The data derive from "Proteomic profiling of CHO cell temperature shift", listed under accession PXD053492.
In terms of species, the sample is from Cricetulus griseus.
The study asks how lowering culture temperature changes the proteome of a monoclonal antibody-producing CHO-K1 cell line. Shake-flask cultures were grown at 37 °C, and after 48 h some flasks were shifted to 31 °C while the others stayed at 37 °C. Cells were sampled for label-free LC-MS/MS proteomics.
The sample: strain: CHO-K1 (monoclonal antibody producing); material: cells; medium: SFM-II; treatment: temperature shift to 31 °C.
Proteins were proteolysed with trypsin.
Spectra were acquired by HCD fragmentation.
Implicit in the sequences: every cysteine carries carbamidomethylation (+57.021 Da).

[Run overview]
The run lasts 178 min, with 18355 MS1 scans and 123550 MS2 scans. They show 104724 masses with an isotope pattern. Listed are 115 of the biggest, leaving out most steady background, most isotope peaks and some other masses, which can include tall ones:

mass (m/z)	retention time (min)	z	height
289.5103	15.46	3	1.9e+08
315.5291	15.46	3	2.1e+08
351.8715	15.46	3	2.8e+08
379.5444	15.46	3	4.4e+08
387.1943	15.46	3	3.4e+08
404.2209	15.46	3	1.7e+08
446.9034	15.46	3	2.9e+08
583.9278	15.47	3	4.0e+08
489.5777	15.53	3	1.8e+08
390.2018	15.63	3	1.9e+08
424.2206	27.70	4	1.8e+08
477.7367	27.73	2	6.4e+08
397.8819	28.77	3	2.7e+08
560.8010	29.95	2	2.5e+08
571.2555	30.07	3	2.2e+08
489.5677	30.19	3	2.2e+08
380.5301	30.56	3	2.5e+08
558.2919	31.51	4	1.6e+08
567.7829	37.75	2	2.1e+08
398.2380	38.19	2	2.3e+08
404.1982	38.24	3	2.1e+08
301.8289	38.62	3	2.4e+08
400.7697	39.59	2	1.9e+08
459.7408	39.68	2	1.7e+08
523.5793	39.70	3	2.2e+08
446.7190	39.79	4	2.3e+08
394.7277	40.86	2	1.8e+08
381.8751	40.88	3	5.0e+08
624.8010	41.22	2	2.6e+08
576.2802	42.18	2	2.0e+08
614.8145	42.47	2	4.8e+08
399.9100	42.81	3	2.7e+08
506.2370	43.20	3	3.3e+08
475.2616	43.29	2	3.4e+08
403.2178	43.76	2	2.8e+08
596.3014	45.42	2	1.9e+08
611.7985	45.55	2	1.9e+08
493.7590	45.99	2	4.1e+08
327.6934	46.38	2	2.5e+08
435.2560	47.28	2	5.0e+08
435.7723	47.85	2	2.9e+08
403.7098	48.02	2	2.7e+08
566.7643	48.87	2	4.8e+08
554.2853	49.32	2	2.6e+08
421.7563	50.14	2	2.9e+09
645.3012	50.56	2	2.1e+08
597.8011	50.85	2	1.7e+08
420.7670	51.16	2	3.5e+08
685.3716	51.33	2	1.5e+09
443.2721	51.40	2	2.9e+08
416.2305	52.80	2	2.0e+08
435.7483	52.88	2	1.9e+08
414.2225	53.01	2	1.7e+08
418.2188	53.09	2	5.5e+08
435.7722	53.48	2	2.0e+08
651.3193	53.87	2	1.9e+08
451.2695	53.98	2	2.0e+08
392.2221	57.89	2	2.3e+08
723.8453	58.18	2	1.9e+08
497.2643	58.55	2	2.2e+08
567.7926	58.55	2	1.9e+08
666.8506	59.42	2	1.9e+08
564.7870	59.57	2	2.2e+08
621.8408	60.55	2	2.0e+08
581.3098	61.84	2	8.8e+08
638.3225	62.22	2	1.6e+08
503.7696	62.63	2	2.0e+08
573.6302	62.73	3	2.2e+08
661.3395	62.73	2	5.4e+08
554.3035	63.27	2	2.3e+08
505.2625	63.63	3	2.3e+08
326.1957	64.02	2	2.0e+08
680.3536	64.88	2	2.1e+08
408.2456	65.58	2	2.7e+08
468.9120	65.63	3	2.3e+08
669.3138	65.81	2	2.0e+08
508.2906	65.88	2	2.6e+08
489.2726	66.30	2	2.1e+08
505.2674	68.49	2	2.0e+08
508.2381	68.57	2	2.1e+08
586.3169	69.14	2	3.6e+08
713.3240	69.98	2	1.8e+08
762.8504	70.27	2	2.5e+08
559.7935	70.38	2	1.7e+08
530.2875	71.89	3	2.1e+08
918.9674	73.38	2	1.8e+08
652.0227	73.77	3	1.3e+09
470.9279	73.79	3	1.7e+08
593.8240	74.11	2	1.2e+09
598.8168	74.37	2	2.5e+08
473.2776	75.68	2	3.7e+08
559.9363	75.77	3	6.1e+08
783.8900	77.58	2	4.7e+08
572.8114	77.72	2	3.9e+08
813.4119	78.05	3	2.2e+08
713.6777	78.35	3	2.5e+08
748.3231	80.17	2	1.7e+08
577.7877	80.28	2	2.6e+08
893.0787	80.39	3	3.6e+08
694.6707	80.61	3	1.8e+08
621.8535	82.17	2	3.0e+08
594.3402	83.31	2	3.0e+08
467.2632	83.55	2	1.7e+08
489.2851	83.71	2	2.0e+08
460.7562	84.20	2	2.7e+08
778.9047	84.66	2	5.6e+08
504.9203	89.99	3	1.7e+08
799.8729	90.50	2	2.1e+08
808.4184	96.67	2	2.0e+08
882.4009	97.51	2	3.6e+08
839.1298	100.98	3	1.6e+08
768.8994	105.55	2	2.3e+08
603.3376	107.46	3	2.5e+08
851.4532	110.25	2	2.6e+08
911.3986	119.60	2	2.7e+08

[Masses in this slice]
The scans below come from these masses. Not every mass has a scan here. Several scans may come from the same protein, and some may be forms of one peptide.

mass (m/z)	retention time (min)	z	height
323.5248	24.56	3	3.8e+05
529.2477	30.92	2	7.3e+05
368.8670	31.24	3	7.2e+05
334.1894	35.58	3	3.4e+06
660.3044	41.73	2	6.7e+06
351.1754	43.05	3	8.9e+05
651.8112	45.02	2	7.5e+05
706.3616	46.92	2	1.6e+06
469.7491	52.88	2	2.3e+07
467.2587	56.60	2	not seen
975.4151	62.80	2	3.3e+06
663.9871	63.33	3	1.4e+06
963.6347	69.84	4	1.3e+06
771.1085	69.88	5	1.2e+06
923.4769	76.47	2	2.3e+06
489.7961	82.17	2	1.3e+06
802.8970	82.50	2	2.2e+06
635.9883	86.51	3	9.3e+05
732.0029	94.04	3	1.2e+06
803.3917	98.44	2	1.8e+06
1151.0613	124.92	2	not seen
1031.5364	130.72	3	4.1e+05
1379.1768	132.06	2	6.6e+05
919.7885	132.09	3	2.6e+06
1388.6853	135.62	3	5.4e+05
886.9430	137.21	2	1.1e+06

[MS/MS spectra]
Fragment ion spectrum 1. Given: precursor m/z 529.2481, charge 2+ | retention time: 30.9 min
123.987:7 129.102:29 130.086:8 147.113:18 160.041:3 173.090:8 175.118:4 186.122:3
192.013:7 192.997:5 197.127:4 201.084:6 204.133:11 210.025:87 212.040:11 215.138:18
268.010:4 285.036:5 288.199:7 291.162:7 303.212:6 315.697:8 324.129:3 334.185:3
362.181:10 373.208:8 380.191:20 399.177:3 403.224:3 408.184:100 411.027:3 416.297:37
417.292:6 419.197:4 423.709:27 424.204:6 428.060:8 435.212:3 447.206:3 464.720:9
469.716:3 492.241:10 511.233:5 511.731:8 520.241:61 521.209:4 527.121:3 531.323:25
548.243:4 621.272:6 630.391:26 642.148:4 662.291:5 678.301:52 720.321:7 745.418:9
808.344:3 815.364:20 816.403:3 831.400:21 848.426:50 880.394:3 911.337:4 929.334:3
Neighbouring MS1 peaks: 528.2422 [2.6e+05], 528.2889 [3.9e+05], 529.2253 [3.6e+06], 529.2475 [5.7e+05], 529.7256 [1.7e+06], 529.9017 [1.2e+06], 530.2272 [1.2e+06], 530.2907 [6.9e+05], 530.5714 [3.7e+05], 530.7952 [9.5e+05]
Annotation:
408.184  y9++
520.241  prec-H2O++
678.301  y8
129.102  y1-H2O
815.364  y9
380.191  b3
215.138  a2
147.113  y1
204.133  y2
362.181  b3-H2O
492.241  y6
464.720  y10++
130.086  y1-NH3
291.162  y3
621.272  y7
662.291  b7-H2O
419.197  b4-H2O
548.243  b5-H2O
399.177  y9-H2O++
186.122  y2-H2O
435.212  y5
324.129  int. HGE
Putative peptide: ELHGEGGSSGK
Confidence: 99%
From: Small ribosomal subunit protein eS1 (Rps3a, G3HKG8)

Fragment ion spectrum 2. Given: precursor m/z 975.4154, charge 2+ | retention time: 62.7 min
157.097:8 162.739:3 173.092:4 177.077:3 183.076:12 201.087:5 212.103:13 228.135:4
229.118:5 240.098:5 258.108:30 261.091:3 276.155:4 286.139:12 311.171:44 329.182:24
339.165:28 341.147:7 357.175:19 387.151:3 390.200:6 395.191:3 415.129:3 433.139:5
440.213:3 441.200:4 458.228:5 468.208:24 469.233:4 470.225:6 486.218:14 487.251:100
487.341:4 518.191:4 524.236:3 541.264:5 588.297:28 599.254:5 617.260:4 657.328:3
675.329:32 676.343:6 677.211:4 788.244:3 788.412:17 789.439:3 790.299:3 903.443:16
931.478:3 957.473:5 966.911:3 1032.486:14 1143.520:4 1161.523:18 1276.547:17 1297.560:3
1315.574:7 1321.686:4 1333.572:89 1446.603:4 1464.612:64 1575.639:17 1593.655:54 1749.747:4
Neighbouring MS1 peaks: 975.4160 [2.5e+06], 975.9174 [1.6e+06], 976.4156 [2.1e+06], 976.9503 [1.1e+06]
Annotation:
487.251  y4
1333.572  y12
1464.612  y13
1593.655  y14
675.329  y6
258.108  b3
339.165  b4-H2O
588.297  y5
329.182  a4
468.208  b5-H2O
357.175  b4
1161.523  y10
1276.547  y11
1575.639  y14-H2O
788.412  y7
903.443  y8
486.218  b5
1032.486  y9
212.103  int. PN
183.076  b2-H2O
286.139  int. GVE
157.097  int. GV
341.147  int. PNE
1315.574  y12-H2O
390.200  y3
470.225  y4-NH3
229.118  int. VE
599.254  b6-H2O
201.087  b2
240.098  b3-H2O
433.139  int. EMGD
1749.747  y16
276.155  y2
173.092  a2
1143.520  y10-H2O
228.135  int. AGV
617.260  b6
1446.603  y13-H2O
966.911  prec-NH3++
261.091  int. EM
Putative peptide: EAGVEMGDEEDLSTPNEK
Confidence: 99%
From: Aspartate--tRNA ligase, cytoplasmic (Dars1, A0A8C2N5R4)

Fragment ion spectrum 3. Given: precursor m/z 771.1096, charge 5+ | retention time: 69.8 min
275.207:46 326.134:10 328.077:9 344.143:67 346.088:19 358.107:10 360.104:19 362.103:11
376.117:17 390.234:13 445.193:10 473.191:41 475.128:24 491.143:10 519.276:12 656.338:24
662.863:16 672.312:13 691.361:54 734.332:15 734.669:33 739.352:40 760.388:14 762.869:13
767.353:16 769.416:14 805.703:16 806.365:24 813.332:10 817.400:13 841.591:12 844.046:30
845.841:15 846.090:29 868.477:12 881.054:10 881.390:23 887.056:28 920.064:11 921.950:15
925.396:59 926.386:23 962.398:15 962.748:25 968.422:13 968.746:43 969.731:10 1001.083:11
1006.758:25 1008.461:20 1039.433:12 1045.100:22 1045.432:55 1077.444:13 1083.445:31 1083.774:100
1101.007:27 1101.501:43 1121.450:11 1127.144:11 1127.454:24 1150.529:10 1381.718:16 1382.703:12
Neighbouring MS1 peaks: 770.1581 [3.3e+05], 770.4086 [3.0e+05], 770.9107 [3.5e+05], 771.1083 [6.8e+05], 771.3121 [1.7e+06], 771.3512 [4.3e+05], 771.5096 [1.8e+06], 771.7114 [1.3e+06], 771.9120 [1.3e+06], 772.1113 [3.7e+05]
Annotation:
1083.774  y28+++ isotope
344.143  b3
925.396  y24+++
1045.432  y27+++ isotope
691.361  y12++
275.207  y2
1101.501  y19++ isotope
473.191  b4
734.669  y19+++ isotope
1083.445  y28+++
844.046  y22+++
887.056  y23+++
1101.007  y19++
1006.758  y26+++
475.128  int. DDDE
656.338  y5
1045.100  y27+++
360.104  int. DDE
346.088  int. DDD
376.117  int. DEM
805.703  y21+++
1381.718  y12
767.353  y20+++
734.332  y19+++
769.416  y6
968.422  y25+++
390.234  y3
817.400  y14++
672.312  y17+++
519.276  y4
868.477  y7
362.103  int. MDD
358.107  int. DEM-H2O
445.193  a4
491.143  int. DEMD
1150.529  y20++
326.134  b3-H2O
Putative peptide: DLDEMDDDEDEDDVGEHEDDHPGMEVVLHEDKK
Confidence: 99%
From: 116 kDa U5 small nuclear ribonucleoprotein component (Eftud2, G3HLL4)

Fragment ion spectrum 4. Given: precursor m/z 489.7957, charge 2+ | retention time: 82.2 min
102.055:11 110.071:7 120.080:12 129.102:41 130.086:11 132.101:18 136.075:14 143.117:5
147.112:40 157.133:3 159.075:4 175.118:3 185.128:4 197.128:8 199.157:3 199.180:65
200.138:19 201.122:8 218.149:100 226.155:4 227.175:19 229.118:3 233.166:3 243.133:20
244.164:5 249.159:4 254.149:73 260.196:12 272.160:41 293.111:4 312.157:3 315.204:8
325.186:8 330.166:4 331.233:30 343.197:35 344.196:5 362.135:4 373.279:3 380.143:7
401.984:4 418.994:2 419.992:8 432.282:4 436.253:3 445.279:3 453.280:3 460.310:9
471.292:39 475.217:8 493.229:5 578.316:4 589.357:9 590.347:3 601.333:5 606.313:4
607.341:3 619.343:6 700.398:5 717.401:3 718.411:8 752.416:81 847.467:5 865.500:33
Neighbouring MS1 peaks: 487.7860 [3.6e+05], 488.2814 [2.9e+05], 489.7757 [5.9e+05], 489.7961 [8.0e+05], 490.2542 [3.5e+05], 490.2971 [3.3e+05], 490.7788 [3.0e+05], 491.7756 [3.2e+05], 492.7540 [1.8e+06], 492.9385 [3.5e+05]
Annotation:
752.416  y6
199.180  a2
129.102  y1-H2O
147.112  y1
865.500  y7
227.175  b2
136.075  immonium Y
260.196  y2
130.086  y1-NH3
102.055  immonium E
460.310  y4
589.357  y5
380.143  int. YES
493.229  int. LYES
606.313  b5
578.316  a5
330.166  int. ESL
362.135  int. YES-H2O
373.279  y3
312.157  int. ESL-H2O
Putative peptide: ILYESLLK
Confidence: 99%
From: Centrosomal protein of 55 kDa (A0A8C2M3T8)

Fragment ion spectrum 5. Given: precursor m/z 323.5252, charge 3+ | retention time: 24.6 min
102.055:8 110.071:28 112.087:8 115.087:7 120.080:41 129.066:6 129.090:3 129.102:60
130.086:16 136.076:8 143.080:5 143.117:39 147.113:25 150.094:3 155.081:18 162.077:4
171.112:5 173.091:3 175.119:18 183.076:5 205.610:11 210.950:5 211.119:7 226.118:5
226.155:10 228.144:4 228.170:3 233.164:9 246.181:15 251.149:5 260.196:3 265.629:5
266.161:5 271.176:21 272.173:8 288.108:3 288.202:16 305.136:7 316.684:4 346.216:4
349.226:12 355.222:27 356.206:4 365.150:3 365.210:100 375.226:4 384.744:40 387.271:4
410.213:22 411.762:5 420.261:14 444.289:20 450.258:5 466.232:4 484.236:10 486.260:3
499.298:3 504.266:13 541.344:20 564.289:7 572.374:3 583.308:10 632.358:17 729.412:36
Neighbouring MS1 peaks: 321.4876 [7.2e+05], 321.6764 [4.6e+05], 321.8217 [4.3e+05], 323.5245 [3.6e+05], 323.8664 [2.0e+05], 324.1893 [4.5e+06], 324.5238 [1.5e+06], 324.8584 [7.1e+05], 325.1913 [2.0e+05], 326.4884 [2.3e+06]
Annotation:
384.744  y7++
410.213  b4-H2O
271.176  y5++
541.344  y5
444.289  y4
175.119  y1
288.202  y2
420.261  y8++
349.226  y6++
205.610  b4-H2O++
112.087  immonium R-NH3
102.055  a1
564.289  b6-H2O
183.076  b2-H2O
387.271  y3
173.091  a2
Putative peptide: EAARPGVLR
Confidence: 99%
From: 2-aminoethanethiol dioxygenase (A0A8C2LD26)

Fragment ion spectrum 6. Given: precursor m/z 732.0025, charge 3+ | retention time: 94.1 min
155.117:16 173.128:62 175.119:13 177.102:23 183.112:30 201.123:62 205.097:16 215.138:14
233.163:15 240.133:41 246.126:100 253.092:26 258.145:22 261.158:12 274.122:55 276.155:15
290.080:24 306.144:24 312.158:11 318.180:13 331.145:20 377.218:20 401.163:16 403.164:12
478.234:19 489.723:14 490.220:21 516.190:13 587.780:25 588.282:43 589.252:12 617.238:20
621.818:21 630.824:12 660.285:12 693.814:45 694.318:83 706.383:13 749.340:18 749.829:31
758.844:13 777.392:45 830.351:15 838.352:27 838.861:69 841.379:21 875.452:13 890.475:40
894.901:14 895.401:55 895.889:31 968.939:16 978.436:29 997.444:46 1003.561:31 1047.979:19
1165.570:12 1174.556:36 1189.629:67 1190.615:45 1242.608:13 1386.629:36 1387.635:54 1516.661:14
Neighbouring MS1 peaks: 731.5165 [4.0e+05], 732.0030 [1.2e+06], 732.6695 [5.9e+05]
Annotation:
694.318  y6
838.861  y14++ isotope
173.128  a2
201.123  b2
895.401  y15++ isotope
1387.635  y12 isotope
693.814  y12++
588.282  y10++ isotope
240.133  b3-H2O
1386.629  y12
1174.556  y10
749.829  y13-NH3++
183.112  b2-H2O
978.436  y8
838.352  y14++
587.780  y10++
306.144  int. TGF
258.145  b3
490.220  y8++ isotope
841.379  y7
478.234  y4
749.340  y13-H2O++
276.155  y2
489.723  y8++
894.901  y15++
318.180  int. GFL
403.164  int. LCE
312.158  int. DPV
Putative peptide: VTGFLCEPDPVHFSEAMEK with an M+1 precursor
Confidence: 90%
From: Alpha-1,3/1,6-mannosyltransferase ALG2 (Alg2, A0A3L7I4P5)
Probably mixed in: CLGELICTLNAAK (2+), giving b2 274.122, b3 331.145, y7 777.392, y8 890.475, y9 1003.561, y11 1189.629

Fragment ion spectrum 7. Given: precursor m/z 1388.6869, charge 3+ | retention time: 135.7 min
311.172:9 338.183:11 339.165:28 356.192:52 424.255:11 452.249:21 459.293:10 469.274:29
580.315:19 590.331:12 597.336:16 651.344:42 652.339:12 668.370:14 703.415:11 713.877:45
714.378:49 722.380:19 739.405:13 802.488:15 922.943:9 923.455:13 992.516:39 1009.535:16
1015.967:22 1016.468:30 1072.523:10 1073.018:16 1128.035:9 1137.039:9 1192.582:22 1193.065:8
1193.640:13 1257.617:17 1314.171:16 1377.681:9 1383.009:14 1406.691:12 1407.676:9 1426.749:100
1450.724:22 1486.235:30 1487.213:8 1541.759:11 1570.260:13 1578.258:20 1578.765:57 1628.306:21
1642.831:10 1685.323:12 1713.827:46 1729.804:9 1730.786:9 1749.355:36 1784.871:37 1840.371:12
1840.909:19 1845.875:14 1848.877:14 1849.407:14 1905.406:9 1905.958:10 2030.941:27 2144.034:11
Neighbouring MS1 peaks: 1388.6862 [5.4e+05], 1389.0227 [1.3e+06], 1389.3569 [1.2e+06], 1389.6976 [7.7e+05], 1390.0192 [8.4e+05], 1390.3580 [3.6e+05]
Annotation:
1426.749  y12
1578.765  y29++ isotope
356.192  b3
714.378  y12++ isotope
713.877  y12++
651.344  b6-NH3
992.516  b10-NH3
1016.468  y18++ isotope
469.274  b4
339.165  b3-NH3
2030.941  y18
1015.967  y18++
452.249  b4-NH3
1578.258  y29++
722.380  b7-NH3
580.315  b5-NH3
597.336  b5
1009.535  b10
1073.018  y19++ isotope
802.488  y7
1383.009  prec-NH3+++
668.370  b6
739.405  b7
590.331  y5
1406.691  y25++
1541.759  y13
338.183  b3-H2O
703.415  y6
2144.034  y19
1642.831  y14
459.293  y4
1072.523  y19++
1128.035  y20-NH3++
922.943  y16++
Putative peptide: QNLLQAAGNVGQASGELLQQIGESDTDPHFQDVLMQLAK
Confidence: 90%
From: Talin 1 (Tln1, A0A8C2MVT2)

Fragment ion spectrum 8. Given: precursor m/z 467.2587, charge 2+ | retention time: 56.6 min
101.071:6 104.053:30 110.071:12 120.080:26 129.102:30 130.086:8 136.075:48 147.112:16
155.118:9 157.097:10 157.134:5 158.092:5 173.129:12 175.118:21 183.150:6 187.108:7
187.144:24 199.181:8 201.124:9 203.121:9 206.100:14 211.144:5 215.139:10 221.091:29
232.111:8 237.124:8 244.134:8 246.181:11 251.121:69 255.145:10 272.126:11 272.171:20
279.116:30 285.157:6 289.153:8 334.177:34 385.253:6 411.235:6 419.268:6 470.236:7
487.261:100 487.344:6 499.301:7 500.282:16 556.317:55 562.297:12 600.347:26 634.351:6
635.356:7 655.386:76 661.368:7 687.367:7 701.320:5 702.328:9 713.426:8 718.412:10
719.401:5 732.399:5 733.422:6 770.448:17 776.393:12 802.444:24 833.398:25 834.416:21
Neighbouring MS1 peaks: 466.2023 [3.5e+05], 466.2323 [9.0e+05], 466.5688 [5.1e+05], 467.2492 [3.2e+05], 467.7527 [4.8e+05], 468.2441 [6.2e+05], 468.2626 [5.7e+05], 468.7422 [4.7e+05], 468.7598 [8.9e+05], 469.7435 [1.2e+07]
Annotation:
487.261  y4
136.075  immonium Y
334.177  b3
221.091  b2
600.347  y5
175.118  y1
770.448  y7
713.426  y6
244.134  y4++
470.236  y4-NH3
101.071  immonium Q
158.092  y1-NH3
Putative peptide: YGLLPSQR
Confidence: 98%
From: Threonylcarbamoyl-AMP synthase (A0A8C2M5K8)

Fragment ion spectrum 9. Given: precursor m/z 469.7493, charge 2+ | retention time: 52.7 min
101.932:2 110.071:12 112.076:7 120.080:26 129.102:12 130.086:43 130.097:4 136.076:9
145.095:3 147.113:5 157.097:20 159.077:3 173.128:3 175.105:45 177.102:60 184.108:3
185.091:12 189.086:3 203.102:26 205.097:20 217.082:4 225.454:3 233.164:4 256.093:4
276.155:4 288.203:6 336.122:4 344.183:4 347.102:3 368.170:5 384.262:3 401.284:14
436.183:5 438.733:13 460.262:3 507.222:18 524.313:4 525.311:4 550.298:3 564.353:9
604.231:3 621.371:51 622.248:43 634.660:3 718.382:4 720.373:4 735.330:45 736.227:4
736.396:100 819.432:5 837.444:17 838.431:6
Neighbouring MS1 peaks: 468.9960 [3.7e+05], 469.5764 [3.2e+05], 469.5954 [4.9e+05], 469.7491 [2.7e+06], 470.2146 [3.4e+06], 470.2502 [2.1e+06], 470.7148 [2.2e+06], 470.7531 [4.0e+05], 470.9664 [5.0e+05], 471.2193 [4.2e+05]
Annotation:
736.396  y6
621.371  y5
175.105  a2
203.102  b2
837.444  y7
401.284  y3
185.091  b2-H2O
564.353  y4
136.076  immonium Y
288.203  y2
819.432  y7-H2O
217.082  int. TD
718.382  y6-H2O
384.262  y3-NH3
189.086  int. TD-CO
Putative peptide: TTDGYLLR
Confidence: 99%
From: Small ribosomal subunit protein eS1 (Rps3a, G3HKG8)
Probably mixed in: GFLDACEK (2+), giving y1 147.113, b2 205.097, y2 276.155, y3 436.183, y4 507.222, y5 622.248, y6 735.330

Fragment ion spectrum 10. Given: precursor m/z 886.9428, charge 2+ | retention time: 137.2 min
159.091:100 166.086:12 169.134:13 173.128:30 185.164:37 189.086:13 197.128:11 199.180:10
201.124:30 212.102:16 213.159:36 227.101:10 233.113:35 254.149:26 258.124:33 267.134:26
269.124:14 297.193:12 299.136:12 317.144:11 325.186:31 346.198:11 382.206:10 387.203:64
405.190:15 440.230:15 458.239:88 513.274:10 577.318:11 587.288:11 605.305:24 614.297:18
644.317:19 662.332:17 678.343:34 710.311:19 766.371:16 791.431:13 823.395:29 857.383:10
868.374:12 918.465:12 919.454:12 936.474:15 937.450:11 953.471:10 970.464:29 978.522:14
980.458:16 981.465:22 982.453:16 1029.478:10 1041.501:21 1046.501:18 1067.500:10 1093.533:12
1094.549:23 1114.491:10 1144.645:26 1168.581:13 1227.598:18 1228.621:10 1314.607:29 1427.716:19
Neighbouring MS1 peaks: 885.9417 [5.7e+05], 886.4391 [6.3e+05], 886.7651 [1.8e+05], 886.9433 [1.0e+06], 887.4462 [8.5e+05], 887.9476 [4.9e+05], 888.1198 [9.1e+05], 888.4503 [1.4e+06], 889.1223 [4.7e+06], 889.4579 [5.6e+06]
Annotation:
159.091  immonium W
458.239  b4
387.203  b3
185.164  int. LV-CO
213.159  int. LV
233.113  y2
258.124  int. WA
325.186  int. PNI
201.124  b2
173.128  a2
1314.607  b13
605.305  b5
1094.549  y11-NH3
644.317  b6-H2O
1427.716  b14
1046.501  b10
662.332  b6
212.102  int. PN
440.230  b4-H2O
405.190  int. WAF
269.124  int. GPN
1168.581  y12
1093.533  y11-H2O
577.318  a5
587.288  b5-H2O
346.198  y3
382.206  int. GPNI
Putative peptide: SIWAFGPDATGPNILVD
Confidence: 99%
From: 116 kDa U5 small nuclear ribonucleoprotein component (Eftud2, G3HLL4)

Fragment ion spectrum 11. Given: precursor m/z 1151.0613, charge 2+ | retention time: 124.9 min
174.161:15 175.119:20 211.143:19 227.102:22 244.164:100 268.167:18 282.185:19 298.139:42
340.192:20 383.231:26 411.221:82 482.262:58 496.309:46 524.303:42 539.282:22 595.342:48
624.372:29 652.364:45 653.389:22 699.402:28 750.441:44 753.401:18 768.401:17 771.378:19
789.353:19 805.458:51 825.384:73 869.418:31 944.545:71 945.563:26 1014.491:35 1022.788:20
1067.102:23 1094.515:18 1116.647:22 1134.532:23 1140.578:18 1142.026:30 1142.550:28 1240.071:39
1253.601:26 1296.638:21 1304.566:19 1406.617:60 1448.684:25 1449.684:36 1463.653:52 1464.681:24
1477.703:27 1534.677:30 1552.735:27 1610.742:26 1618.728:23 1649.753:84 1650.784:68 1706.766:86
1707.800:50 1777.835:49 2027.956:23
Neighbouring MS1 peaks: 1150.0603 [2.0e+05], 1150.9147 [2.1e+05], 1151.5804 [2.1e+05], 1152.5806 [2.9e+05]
Annotation:
244.164  y2
1706.766  y16
1649.753  y15
411.221  b4
825.384  y15++
482.262  int. PEALA
1777.835  y17
595.342  b6
496.309  a5
652.364  b7
298.139  int. PEA
524.303  b5
1534.677  y14-H2O
624.372  a7
1142.550  prec-NH3++
1552.735  y14
1253.601  y11
539.282  int. PEALAG
340.192  b3
789.353  y7
211.143  b2
1094.515  y21++
Putative peptide: IPEALAGPPSDFGLFLSDDDPK
Confidence: 99%
From: Talin 1 (Tln1, A0A8C2MVT2)

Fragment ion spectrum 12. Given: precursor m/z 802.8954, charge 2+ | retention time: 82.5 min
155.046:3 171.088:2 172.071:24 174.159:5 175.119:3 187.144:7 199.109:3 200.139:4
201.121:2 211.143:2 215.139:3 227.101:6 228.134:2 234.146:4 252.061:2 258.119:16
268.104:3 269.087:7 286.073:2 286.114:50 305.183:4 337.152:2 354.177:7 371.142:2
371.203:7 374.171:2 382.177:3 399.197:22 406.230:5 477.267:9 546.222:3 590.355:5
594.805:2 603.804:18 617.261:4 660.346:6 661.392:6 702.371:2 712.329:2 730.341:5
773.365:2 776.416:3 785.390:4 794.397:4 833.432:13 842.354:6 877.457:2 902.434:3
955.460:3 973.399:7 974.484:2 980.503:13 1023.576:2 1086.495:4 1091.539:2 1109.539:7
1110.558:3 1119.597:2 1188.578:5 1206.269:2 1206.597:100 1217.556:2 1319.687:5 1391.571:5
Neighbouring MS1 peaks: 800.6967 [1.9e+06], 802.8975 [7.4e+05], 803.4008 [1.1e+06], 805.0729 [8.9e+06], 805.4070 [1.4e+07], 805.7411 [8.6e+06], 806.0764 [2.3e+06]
Annotation:
1206.597  y12
286.114  b3
172.071  b2
399.197  b4
603.804  y12++
258.119  a3
833.432  y9
980.503  y10
477.267  y5
1109.539  y11
269.087  b3-NH3
371.203  a4
660.346  y13++
227.101  int. PE
661.392  y7
1188.578  y12-H2O
1319.687  y13
590.355  y6
406.230  y4
617.261  int. PEFGDA
794.397  prec-NH3++
200.139  int. NL-CO
305.183  y3
234.146  y2
776.416  y8
199.109  int. PE-CO
382.177  b4-NH3
268.104  b3-H2O
546.222  int. PEFGD
155.046  b2-NH3
1091.539  y11-H2O
374.171  int. PEF
594.805  y12-H2O++
228.134  int. NL
211.143  int. LP
Putative peptide: NGNLPEFGDAIATASK
Confidence: 99%
From: Talin 1 (Tln1, A0A8C2MVT2)

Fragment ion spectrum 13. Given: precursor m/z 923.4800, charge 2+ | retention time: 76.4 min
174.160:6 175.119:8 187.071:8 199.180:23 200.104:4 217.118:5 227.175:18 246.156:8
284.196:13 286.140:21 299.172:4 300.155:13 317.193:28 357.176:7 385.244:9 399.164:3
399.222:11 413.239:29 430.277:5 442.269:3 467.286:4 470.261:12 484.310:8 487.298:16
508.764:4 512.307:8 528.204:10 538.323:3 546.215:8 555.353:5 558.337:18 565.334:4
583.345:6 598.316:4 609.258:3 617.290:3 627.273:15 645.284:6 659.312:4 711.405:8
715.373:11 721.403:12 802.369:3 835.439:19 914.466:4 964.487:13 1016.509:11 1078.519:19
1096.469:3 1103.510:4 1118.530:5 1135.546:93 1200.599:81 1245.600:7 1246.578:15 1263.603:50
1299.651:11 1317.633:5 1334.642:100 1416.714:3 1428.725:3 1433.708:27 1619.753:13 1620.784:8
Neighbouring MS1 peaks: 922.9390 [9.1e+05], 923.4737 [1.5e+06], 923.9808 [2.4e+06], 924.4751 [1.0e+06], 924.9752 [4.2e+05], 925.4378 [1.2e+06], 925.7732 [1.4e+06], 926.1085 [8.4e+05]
Annotation:
1334.642  y13
1135.546  y11
1263.603  y12
413.239  b4
317.193  y3
1433.708  y14
199.180  a2
286.140  int. GEV
835.439  y8
1078.519  y10
558.337  y6
227.175  b2
487.298  y5
1246.578  y12-NH3
300.155  int. LGE
284.196  b3
964.487  y9
721.403  y7
399.222  int. LGEV
385.244  a4
246.156  y2
175.119  y1
187.071  int. GE
484.310  a5
512.307  b5
711.405  b7
1245.600  y12-H2O
357.176  int. GEVA
583.345  b6
430.277  y4
1118.530  y11-NH3
555.353  a6
659.312  y13-NH3++
200.104  int. AQ
565.334  b6-H2O
914.466  prec-H2O++
299.172  int. VAQ
Putative peptide: LLGEVAQGNENYAGIAAR
Confidence: 90%
From: Talin 1 (Tln1, A0A8C2MVT2)

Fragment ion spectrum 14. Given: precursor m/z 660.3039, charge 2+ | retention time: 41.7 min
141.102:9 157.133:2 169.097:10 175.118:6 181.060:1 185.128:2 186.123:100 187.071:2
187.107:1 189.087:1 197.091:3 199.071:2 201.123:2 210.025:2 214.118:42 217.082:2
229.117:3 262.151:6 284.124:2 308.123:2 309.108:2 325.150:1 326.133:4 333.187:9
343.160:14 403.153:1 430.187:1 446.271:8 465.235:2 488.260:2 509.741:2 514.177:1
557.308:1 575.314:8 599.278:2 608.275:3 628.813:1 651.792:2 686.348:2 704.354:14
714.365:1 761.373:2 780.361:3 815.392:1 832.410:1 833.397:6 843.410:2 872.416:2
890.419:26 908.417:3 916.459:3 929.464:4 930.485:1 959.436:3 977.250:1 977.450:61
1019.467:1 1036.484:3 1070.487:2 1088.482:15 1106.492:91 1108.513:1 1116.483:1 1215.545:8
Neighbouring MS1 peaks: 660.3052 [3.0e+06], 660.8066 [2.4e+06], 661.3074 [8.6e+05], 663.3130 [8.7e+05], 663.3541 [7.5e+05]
Annotation:
186.123  a2
1106.492  y10
977.450  y9
214.118  b2
890.419  y8
1088.482  y10-H2O
704.354  y6
343.160  b3
333.187  y3
575.314  y5
446.271  y4
833.397  y7
262.151  y2
175.118  y1
326.133  b3-NH3
197.091  b2-NH3
959.436  y9-H2O
229.117  int. VE
185.128  int. LA
187.071  int. GE
157.133  int. LA-CO
201.123  int. VE-CO
217.082  int. ES
686.348  y6-H2O
651.792  prec-NH3++
199.071  int. ES-H2O
872.416  y8-H2O
325.150  b3-H2O
815.392  y7-H2O
430.187  b4
189.087  int. ES-CO
557.308  y5-H2O
Putative peptide: NVESGEEELASR
Confidence: 99%
From: Serine/threonine-protein phosphatase PGAM5, mitochondrial (I79_008141, G3HCD3)

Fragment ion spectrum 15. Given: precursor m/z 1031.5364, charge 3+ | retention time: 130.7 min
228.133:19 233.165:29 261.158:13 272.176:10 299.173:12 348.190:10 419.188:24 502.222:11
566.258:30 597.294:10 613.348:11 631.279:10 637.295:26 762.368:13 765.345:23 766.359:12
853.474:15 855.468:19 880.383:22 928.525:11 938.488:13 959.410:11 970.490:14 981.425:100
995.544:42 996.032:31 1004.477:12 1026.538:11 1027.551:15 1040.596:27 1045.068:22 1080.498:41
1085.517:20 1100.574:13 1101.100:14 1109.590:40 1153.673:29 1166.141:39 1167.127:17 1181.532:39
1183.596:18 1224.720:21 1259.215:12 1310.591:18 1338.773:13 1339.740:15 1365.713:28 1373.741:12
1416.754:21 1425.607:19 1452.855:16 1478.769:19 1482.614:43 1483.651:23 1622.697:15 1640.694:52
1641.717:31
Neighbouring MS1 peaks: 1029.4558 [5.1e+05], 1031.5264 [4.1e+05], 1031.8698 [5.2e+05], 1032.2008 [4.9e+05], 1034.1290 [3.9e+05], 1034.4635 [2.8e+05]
Annotation:
995.544  y18++
1109.590  y20++
1166.141  y21++
233.165  a2
1365.713  y12
1045.068  y19++
1416.754  y26++
1478.769  y13
853.474  y15++
1101.100  y20-NH3++
261.158  b2
762.368  b7
1100.574  y20-H2O++
1004.477  b9
502.222  b5-H2O
631.279  b6-H2O
348.190  b3
Putative peptide: LFSGDELLEVNGINLLGENHQDVVNILK
Confidence: 90%
From: Multiple PDZ domain protein (Mpdz, A0A8C2N0K3)
Probably mixed in: VKLQELESLIANLGTGDETVTDQAFEDR (3+), giving y3 419.188, y4 566.258, y5 637.295, y7 880.383, y8 981.425, b9 1040.596, y9 1080.498, b10 1153.673, b11 1224.720, y11 1310.591, y12 1425.607, y15 1640.694

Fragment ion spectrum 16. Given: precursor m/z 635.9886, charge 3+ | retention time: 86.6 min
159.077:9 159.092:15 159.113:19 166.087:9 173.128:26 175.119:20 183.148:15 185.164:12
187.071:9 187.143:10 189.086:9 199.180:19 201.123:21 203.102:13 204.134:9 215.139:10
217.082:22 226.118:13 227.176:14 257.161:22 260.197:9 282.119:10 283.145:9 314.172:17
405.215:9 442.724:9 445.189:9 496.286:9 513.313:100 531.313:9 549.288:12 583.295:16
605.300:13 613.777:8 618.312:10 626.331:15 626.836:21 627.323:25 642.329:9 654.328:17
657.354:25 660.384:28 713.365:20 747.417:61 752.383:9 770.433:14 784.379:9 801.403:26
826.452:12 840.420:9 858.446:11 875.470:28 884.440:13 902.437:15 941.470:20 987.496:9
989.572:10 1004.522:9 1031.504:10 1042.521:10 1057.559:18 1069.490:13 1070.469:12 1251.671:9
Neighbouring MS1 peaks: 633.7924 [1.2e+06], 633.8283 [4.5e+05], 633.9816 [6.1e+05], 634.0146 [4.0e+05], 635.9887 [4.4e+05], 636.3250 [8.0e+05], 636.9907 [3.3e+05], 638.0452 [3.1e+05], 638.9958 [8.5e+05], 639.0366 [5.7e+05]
Annotation:
513.313  y4
747.417  y6
875.470  y7
660.384  y5
801.403  b7
257.161  y4++
175.119  y1
654.328  b6
583.295  b5
902.437  b8
884.440  b8-H2O
858.446  y7-NH3
618.312  y10-NH3++
1031.504  b9
1004.522  y8
784.379  b7-NH3
442.724  b8-H2O++
283.145  b5-H2O++
496.286  y4-NH3
987.496  y8-NH3
Putative peptide: QLHGFAFTEQSFPIQR
Confidence: 99%
From: Centrosomal protein of 55 kDa (A0A8C2M3T8)

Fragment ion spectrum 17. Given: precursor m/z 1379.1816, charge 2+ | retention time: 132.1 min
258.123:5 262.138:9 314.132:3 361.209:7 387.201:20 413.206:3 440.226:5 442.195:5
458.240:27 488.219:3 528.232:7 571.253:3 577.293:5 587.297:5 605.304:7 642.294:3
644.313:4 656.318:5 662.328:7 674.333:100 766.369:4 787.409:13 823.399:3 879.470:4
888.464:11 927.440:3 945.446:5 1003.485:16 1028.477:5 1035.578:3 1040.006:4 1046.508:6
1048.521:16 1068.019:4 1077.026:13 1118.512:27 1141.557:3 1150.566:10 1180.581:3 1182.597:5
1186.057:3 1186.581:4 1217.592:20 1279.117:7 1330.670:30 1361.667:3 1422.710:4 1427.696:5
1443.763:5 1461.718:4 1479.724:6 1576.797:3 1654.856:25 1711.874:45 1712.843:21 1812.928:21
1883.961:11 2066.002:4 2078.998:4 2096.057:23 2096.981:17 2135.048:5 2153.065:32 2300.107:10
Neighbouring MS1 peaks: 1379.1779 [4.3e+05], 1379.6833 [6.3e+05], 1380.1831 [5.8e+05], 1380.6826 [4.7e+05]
Compared with scan 10, the neutral mass is about 984.48 Da heavier. Recurring here: scan 10's b3, b4, b5, b6, b10 and b14. Shifted by that mass: scan 10's y2 to 1217.592 (y11 here), y3 to 1330.670 (y12 here), y12 to 2153.065 (y21 here).
Annotation:
674.333  y6
1711.874  y16
2153.065  y21
1330.670  y12
1118.512  y10
458.240  b4
1654.856  y15
2096.057  y20
1812.928  y17
1217.592  y11
387.201  b3
1003.485  y9
1048.521  y20++
1077.026  y21++
787.409  y7
1883.961  y18
888.464  y8
2300.107  y22
1150.566  y22++
262.138  y2
528.232  int. PSEVD
361.209  y3
605.304  b5
662.328  b6
1279.117  y24++
1046.508  b10
945.446  b9
1427.696  b14
1028.477  b10-H2O
1443.763  y13
656.318  y6-H2O
2135.048  y21-H2O
442.195  int. PDATG
258.123  int. WA
577.293  y5
440.226  b4-H2O
587.297  b5-H2O
644.313  b6-H2O
2066.002  b20-H2O
1068.019  y21-H2O++
2078.998  y20-NH3
1040.006  y20-NH3++
314.132  int. PSE
413.206  int. PSEV
927.440  b9-H2O
1141.557  y22-H2O++
Putative peptide: SIWAFGPDATGPNILVDDTLPSEVDK
Confidence: 99%
From: 116 kDa U5 small nuclear ribonucleoprotein component (Eftud2, G3HLL4)

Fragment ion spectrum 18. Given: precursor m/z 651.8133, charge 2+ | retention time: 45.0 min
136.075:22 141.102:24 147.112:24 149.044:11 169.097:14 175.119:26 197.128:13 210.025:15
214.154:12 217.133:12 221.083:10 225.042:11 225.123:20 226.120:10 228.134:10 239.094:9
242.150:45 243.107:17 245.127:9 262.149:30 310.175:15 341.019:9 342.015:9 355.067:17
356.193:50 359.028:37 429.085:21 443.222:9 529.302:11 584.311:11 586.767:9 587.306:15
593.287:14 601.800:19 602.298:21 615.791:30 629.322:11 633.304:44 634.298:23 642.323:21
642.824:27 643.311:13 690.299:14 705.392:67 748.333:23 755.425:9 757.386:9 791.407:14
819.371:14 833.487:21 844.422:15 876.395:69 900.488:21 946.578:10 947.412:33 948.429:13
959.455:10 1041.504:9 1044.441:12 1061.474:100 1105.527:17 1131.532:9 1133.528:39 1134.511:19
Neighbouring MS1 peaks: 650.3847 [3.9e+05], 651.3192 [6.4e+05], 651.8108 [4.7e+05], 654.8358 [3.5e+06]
Annotation:
1061.474  y10
876.395  y8
356.193  b3
242.150  b2
633.304  y5
175.119  y1
748.333  y6
225.123  b2-NH3
243.107  int. NAG
819.371  y7
1044.441  y10-NH3
214.154  a2
586.767  y11-NH3++
Putative peptide: LQNAGADWSNAR
Confidence: 99%
From: Starch-binding domain-containing protein 1 (LOC113832440, A0A8C2LW87)

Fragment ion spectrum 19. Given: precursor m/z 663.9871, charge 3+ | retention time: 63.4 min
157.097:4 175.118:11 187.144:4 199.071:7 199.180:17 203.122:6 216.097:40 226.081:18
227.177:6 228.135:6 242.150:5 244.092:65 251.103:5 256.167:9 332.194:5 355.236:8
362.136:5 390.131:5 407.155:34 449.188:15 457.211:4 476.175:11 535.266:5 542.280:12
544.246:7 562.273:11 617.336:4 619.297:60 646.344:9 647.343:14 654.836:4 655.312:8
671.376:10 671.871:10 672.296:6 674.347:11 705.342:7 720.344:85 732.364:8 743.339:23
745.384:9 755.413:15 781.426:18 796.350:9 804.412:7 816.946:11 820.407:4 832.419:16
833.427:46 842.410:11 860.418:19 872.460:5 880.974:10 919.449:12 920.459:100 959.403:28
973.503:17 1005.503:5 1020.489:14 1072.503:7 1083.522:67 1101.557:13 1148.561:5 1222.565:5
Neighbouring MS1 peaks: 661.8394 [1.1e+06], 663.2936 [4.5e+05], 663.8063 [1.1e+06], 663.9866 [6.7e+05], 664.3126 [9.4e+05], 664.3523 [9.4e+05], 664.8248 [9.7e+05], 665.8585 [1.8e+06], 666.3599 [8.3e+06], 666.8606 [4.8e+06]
Annotation:
743.339  b7
832.419  y8
1020.489  y10
919.449  y9
842.410  b8
674.347  y6
745.384  y7
544.246  b5
672.296  b6
1148.561  y11
332.194  y3
157.097  a2
Putative peptide: SPMVEQAVQTSSADNLNAK
Confidence: 90%
From: Protein LSM14 homolog B isoform X2 (Lsm14b, A0A9J7G450)

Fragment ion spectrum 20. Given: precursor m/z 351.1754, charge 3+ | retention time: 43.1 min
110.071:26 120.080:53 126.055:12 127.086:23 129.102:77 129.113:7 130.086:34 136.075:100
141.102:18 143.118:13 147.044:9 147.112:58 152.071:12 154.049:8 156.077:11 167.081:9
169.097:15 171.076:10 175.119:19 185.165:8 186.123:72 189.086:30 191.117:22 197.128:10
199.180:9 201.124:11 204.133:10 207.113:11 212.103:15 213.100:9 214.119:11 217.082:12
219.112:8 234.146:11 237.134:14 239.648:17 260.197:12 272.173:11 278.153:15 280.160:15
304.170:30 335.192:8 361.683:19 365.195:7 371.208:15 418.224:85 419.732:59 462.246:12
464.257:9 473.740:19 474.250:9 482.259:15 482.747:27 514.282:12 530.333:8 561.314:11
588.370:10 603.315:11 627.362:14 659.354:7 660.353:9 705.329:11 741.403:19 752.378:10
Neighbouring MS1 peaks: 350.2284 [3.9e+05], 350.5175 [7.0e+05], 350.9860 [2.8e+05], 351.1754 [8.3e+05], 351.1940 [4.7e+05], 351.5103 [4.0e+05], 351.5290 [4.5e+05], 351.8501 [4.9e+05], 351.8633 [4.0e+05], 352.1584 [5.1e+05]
Annotation:
418.224  y6++
120.080  immonium F
189.086  a2
304.170  y4++
482.747  y7++
473.740  y7-H2O++
361.683  y5++
175.119  y1
239.648  y3++
217.082  b2
705.329  y5-NH3
129.113  immonium R
Putative peptide: SELDEFRR
Confidence: 99%
From: Centrosomal protein of 55 kDa (A0A8C2M3T8)

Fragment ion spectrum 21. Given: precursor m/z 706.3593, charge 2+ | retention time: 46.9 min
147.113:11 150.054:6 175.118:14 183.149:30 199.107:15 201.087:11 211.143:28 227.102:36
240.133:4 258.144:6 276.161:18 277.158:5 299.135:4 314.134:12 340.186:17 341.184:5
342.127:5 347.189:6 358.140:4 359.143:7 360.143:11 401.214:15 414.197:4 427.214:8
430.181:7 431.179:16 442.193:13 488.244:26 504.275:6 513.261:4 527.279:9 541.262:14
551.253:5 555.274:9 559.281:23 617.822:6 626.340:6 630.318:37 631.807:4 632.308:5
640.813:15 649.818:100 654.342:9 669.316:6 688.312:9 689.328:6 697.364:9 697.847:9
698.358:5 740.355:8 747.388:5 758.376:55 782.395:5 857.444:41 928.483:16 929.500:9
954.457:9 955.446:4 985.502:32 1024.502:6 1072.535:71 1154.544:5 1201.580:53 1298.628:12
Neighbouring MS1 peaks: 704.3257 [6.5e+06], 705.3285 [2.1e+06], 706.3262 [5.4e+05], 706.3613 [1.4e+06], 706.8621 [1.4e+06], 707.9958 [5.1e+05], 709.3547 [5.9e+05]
Annotation:
649.818  y13++
1072.535  y11
758.376  y7
1201.580  y12
857.444  y8
630.318  y6
227.102  int. PE
985.502  y10
183.149  a2
211.143  b2
488.244  y4
559.281  y5
340.186  b3
928.483  y9
401.214  y3
640.813  y13-H2O++
199.107  int. PE-CO
175.118  y1
541.262  int. PESGAV
442.193  int. PESGA
314.134  int. PES
1298.628  y13
555.274  b6
654.342  b7
697.847  prec-NH3++
527.279  a6
427.214  b4
782.395  b8
Putative peptide: LPESGAVQAASPER
Confidence: 99%
From: Threonylcarbamoyl-AMP synthase (A0A8C2M5K8)

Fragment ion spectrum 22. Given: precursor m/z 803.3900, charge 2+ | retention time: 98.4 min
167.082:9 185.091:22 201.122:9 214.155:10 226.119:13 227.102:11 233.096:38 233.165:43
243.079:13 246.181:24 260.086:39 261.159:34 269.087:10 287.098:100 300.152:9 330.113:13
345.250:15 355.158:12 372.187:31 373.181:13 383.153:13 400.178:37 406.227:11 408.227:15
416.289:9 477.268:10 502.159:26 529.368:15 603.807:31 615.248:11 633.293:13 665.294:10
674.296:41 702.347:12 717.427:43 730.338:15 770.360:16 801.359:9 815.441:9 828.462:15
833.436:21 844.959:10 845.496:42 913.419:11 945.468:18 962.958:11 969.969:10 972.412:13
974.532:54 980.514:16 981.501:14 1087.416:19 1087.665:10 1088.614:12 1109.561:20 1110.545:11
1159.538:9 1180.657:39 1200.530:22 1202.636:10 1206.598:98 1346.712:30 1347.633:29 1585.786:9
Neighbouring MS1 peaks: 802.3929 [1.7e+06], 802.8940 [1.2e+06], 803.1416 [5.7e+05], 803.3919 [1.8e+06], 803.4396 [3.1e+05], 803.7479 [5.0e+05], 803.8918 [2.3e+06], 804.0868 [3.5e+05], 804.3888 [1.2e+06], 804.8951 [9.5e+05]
Relative to scan 12, the neutral mass is about 0.99 Da heavier. Shared peaks include scan 12's y4, y5, y9, y10, y11, y12 and y12++. Shifted by that mass: scan 12's b3 to 287.098, b4 to 400.178.
Annotation:
287.098  b3
1206.598  y12
400.178  b4
372.187  a4
603.807  y12++
1200.530  b12
833.436  y9
1109.561  y11
980.514  y10
383.153  b4-NH3
406.227  y4
477.268  y5
269.087  b3-H2O
815.441  y9-H2O
Putative peptide: N(deam)GNLPEFGDAIATASK
Confidence: 65%
Competing matches: NGN(deam)LPEFGDAIATASK (20%); something unlisted (15%)
The peaks do not settle the modification site.
From: Talin 1 (Tln1, A0A8C2MVT2)

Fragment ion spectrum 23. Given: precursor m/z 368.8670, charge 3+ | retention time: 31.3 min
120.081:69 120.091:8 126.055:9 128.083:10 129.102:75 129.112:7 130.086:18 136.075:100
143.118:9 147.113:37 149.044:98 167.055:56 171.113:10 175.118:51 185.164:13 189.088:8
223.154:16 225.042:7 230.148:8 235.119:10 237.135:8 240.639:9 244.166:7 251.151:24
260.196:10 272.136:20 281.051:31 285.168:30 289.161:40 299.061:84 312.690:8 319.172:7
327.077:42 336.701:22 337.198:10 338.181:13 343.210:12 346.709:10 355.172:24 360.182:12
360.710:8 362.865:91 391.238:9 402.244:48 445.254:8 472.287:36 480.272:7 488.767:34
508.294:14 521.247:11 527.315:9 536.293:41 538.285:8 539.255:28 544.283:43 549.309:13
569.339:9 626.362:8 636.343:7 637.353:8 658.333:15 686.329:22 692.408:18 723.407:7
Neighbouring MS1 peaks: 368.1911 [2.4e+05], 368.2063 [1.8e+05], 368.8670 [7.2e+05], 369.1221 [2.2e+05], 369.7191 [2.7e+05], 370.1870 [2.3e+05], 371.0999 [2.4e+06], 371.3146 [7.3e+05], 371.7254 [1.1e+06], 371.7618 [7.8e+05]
Annotation:
362.865  prec-H2O+++
120.081  immonium F
175.118  y1
402.244  y3
289.161  y2
488.767  y8++
539.255  b5-NH3
355.172  b3-NH3
272.136  y2-NH3
549.309  y4
445.254  y7++
636.343  y5
129.112  immonium R
Putative peptide: QSRPSFINR
Confidence: 99%
From: Tumor protein p63-regulated gene 1-like protein isoform X2 (Tprg1l, A0A3L7I9N6)

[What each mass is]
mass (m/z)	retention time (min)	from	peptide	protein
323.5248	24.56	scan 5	EAARPGVLR	2-aminoethanethiol dioxygenase (A0A8C2LD26)
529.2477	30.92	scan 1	ELHGEGGSSGK	Rps3a
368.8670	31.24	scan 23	QSRPSFINR	Tprg1l
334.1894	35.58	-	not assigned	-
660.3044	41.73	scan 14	NVESGEEELASR	Serine/threonine-protein phosphatase PGAM5, mitochondrial (G3HCD3)
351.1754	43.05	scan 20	SELDEFRR	Centrosomal protein of 55 kDa (A0A8C2M3T8)
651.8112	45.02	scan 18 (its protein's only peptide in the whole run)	LQNAGADWSNAR	Starch-binding domain-containing protein 1 (A0A8C2LW87) (rests on one peptide)
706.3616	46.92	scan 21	LPESGAVQAASPER	Threonylcarbamoyl-AMP synthase (A0A8C2M5K8)
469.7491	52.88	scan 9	TTDGYLLR	Rps3a
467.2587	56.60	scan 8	YGLLPSQR	Threonylcarbamoyl-AMP synthase (A0A8C2M5K8)
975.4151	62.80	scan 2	EAGVEMGDEEDLSTPNEK	Dars1
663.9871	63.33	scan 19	SPMVEQAVQTSSADNLNAK	Lsm14b
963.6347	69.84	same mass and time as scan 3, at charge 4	DLDEMDDDEDEDDVGEHEDDHPGMEVVLHEDKK	Eftud2
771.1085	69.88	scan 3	DLDEMDDDEDEDDVGEHEDDHPGMEVVLHEDKK	Eftud2
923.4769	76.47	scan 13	LLGEVAQGNENYAGIAAR	Tln1
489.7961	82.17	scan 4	ILYESLLK	Centrosomal protein of 55 kDa (A0A8C2M3T8)
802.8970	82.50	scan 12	NGNLPEFGDAIATASK	Tln1
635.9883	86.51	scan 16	QLHGFAFTEQSFPIQR	Centrosomal protein of 55 kDa (A0A8C2M3T8)
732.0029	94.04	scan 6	VTGFLCEPDPVHFSEAMEK with an M+1 precursor	Alg2
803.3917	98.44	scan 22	N(deam)GNLPEFGDAIATASK (site uncertain)	Tln1
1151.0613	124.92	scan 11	IPEALAGPPSDFGLFLSDDDPK	Tln1
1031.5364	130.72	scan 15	LFSGDELLEVNGINLLGENHQDVVNILK	Mpdz
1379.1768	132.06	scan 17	SIWAFGPDATGPNILVDDTLPSEVDK	Eftud2
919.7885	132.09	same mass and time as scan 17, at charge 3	SIWAFGPDATGPNILVDDTLPSEVDK	Eftud2
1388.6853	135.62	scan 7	QNLLQAAGNVGQASGELLQQIGESDTDPHFQDVLMQLAK	Tln1
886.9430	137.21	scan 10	SIWAFGPDATGPNILVD	Eftud2

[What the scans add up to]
- Scans 1 and 9: 2 peptides of Small ribosomal subunit protein eS1 (Rps3a, G3HKG8). These scans cover residues 129-136 and 230-240 of its 264 residues.
- Scans 3, 10 and 17: 3 peptides of 116 kDa U5 small nuclear ribonucleoprotein component (Eftud2, G3HLL4). These scans cover residues 32-64 and 731-756 of its 972 residues.
- Scans 4, 16 and 20: 3 peptides of Centrosomal protein of 55 kDa (A0A8C2M3T8). These scans cover residues 259-266, 333-340 and 398-413 of its 518 residues.
- Scans 7, 11, 12, 13 and 22: 4 peptides of Talin 1 (Tln1, A0A8C2MVT2). These scans cover residues 36-57, 635-673, 1105-1122 and 1416-1431 of its 2541 residues.
- Scans 8 and 21: 2 peptides of Threonylcarbamoyl-AMP synthase (A0A8C2M5K8). These scans cover residues 51-64 and 270-277 of its 280 residues.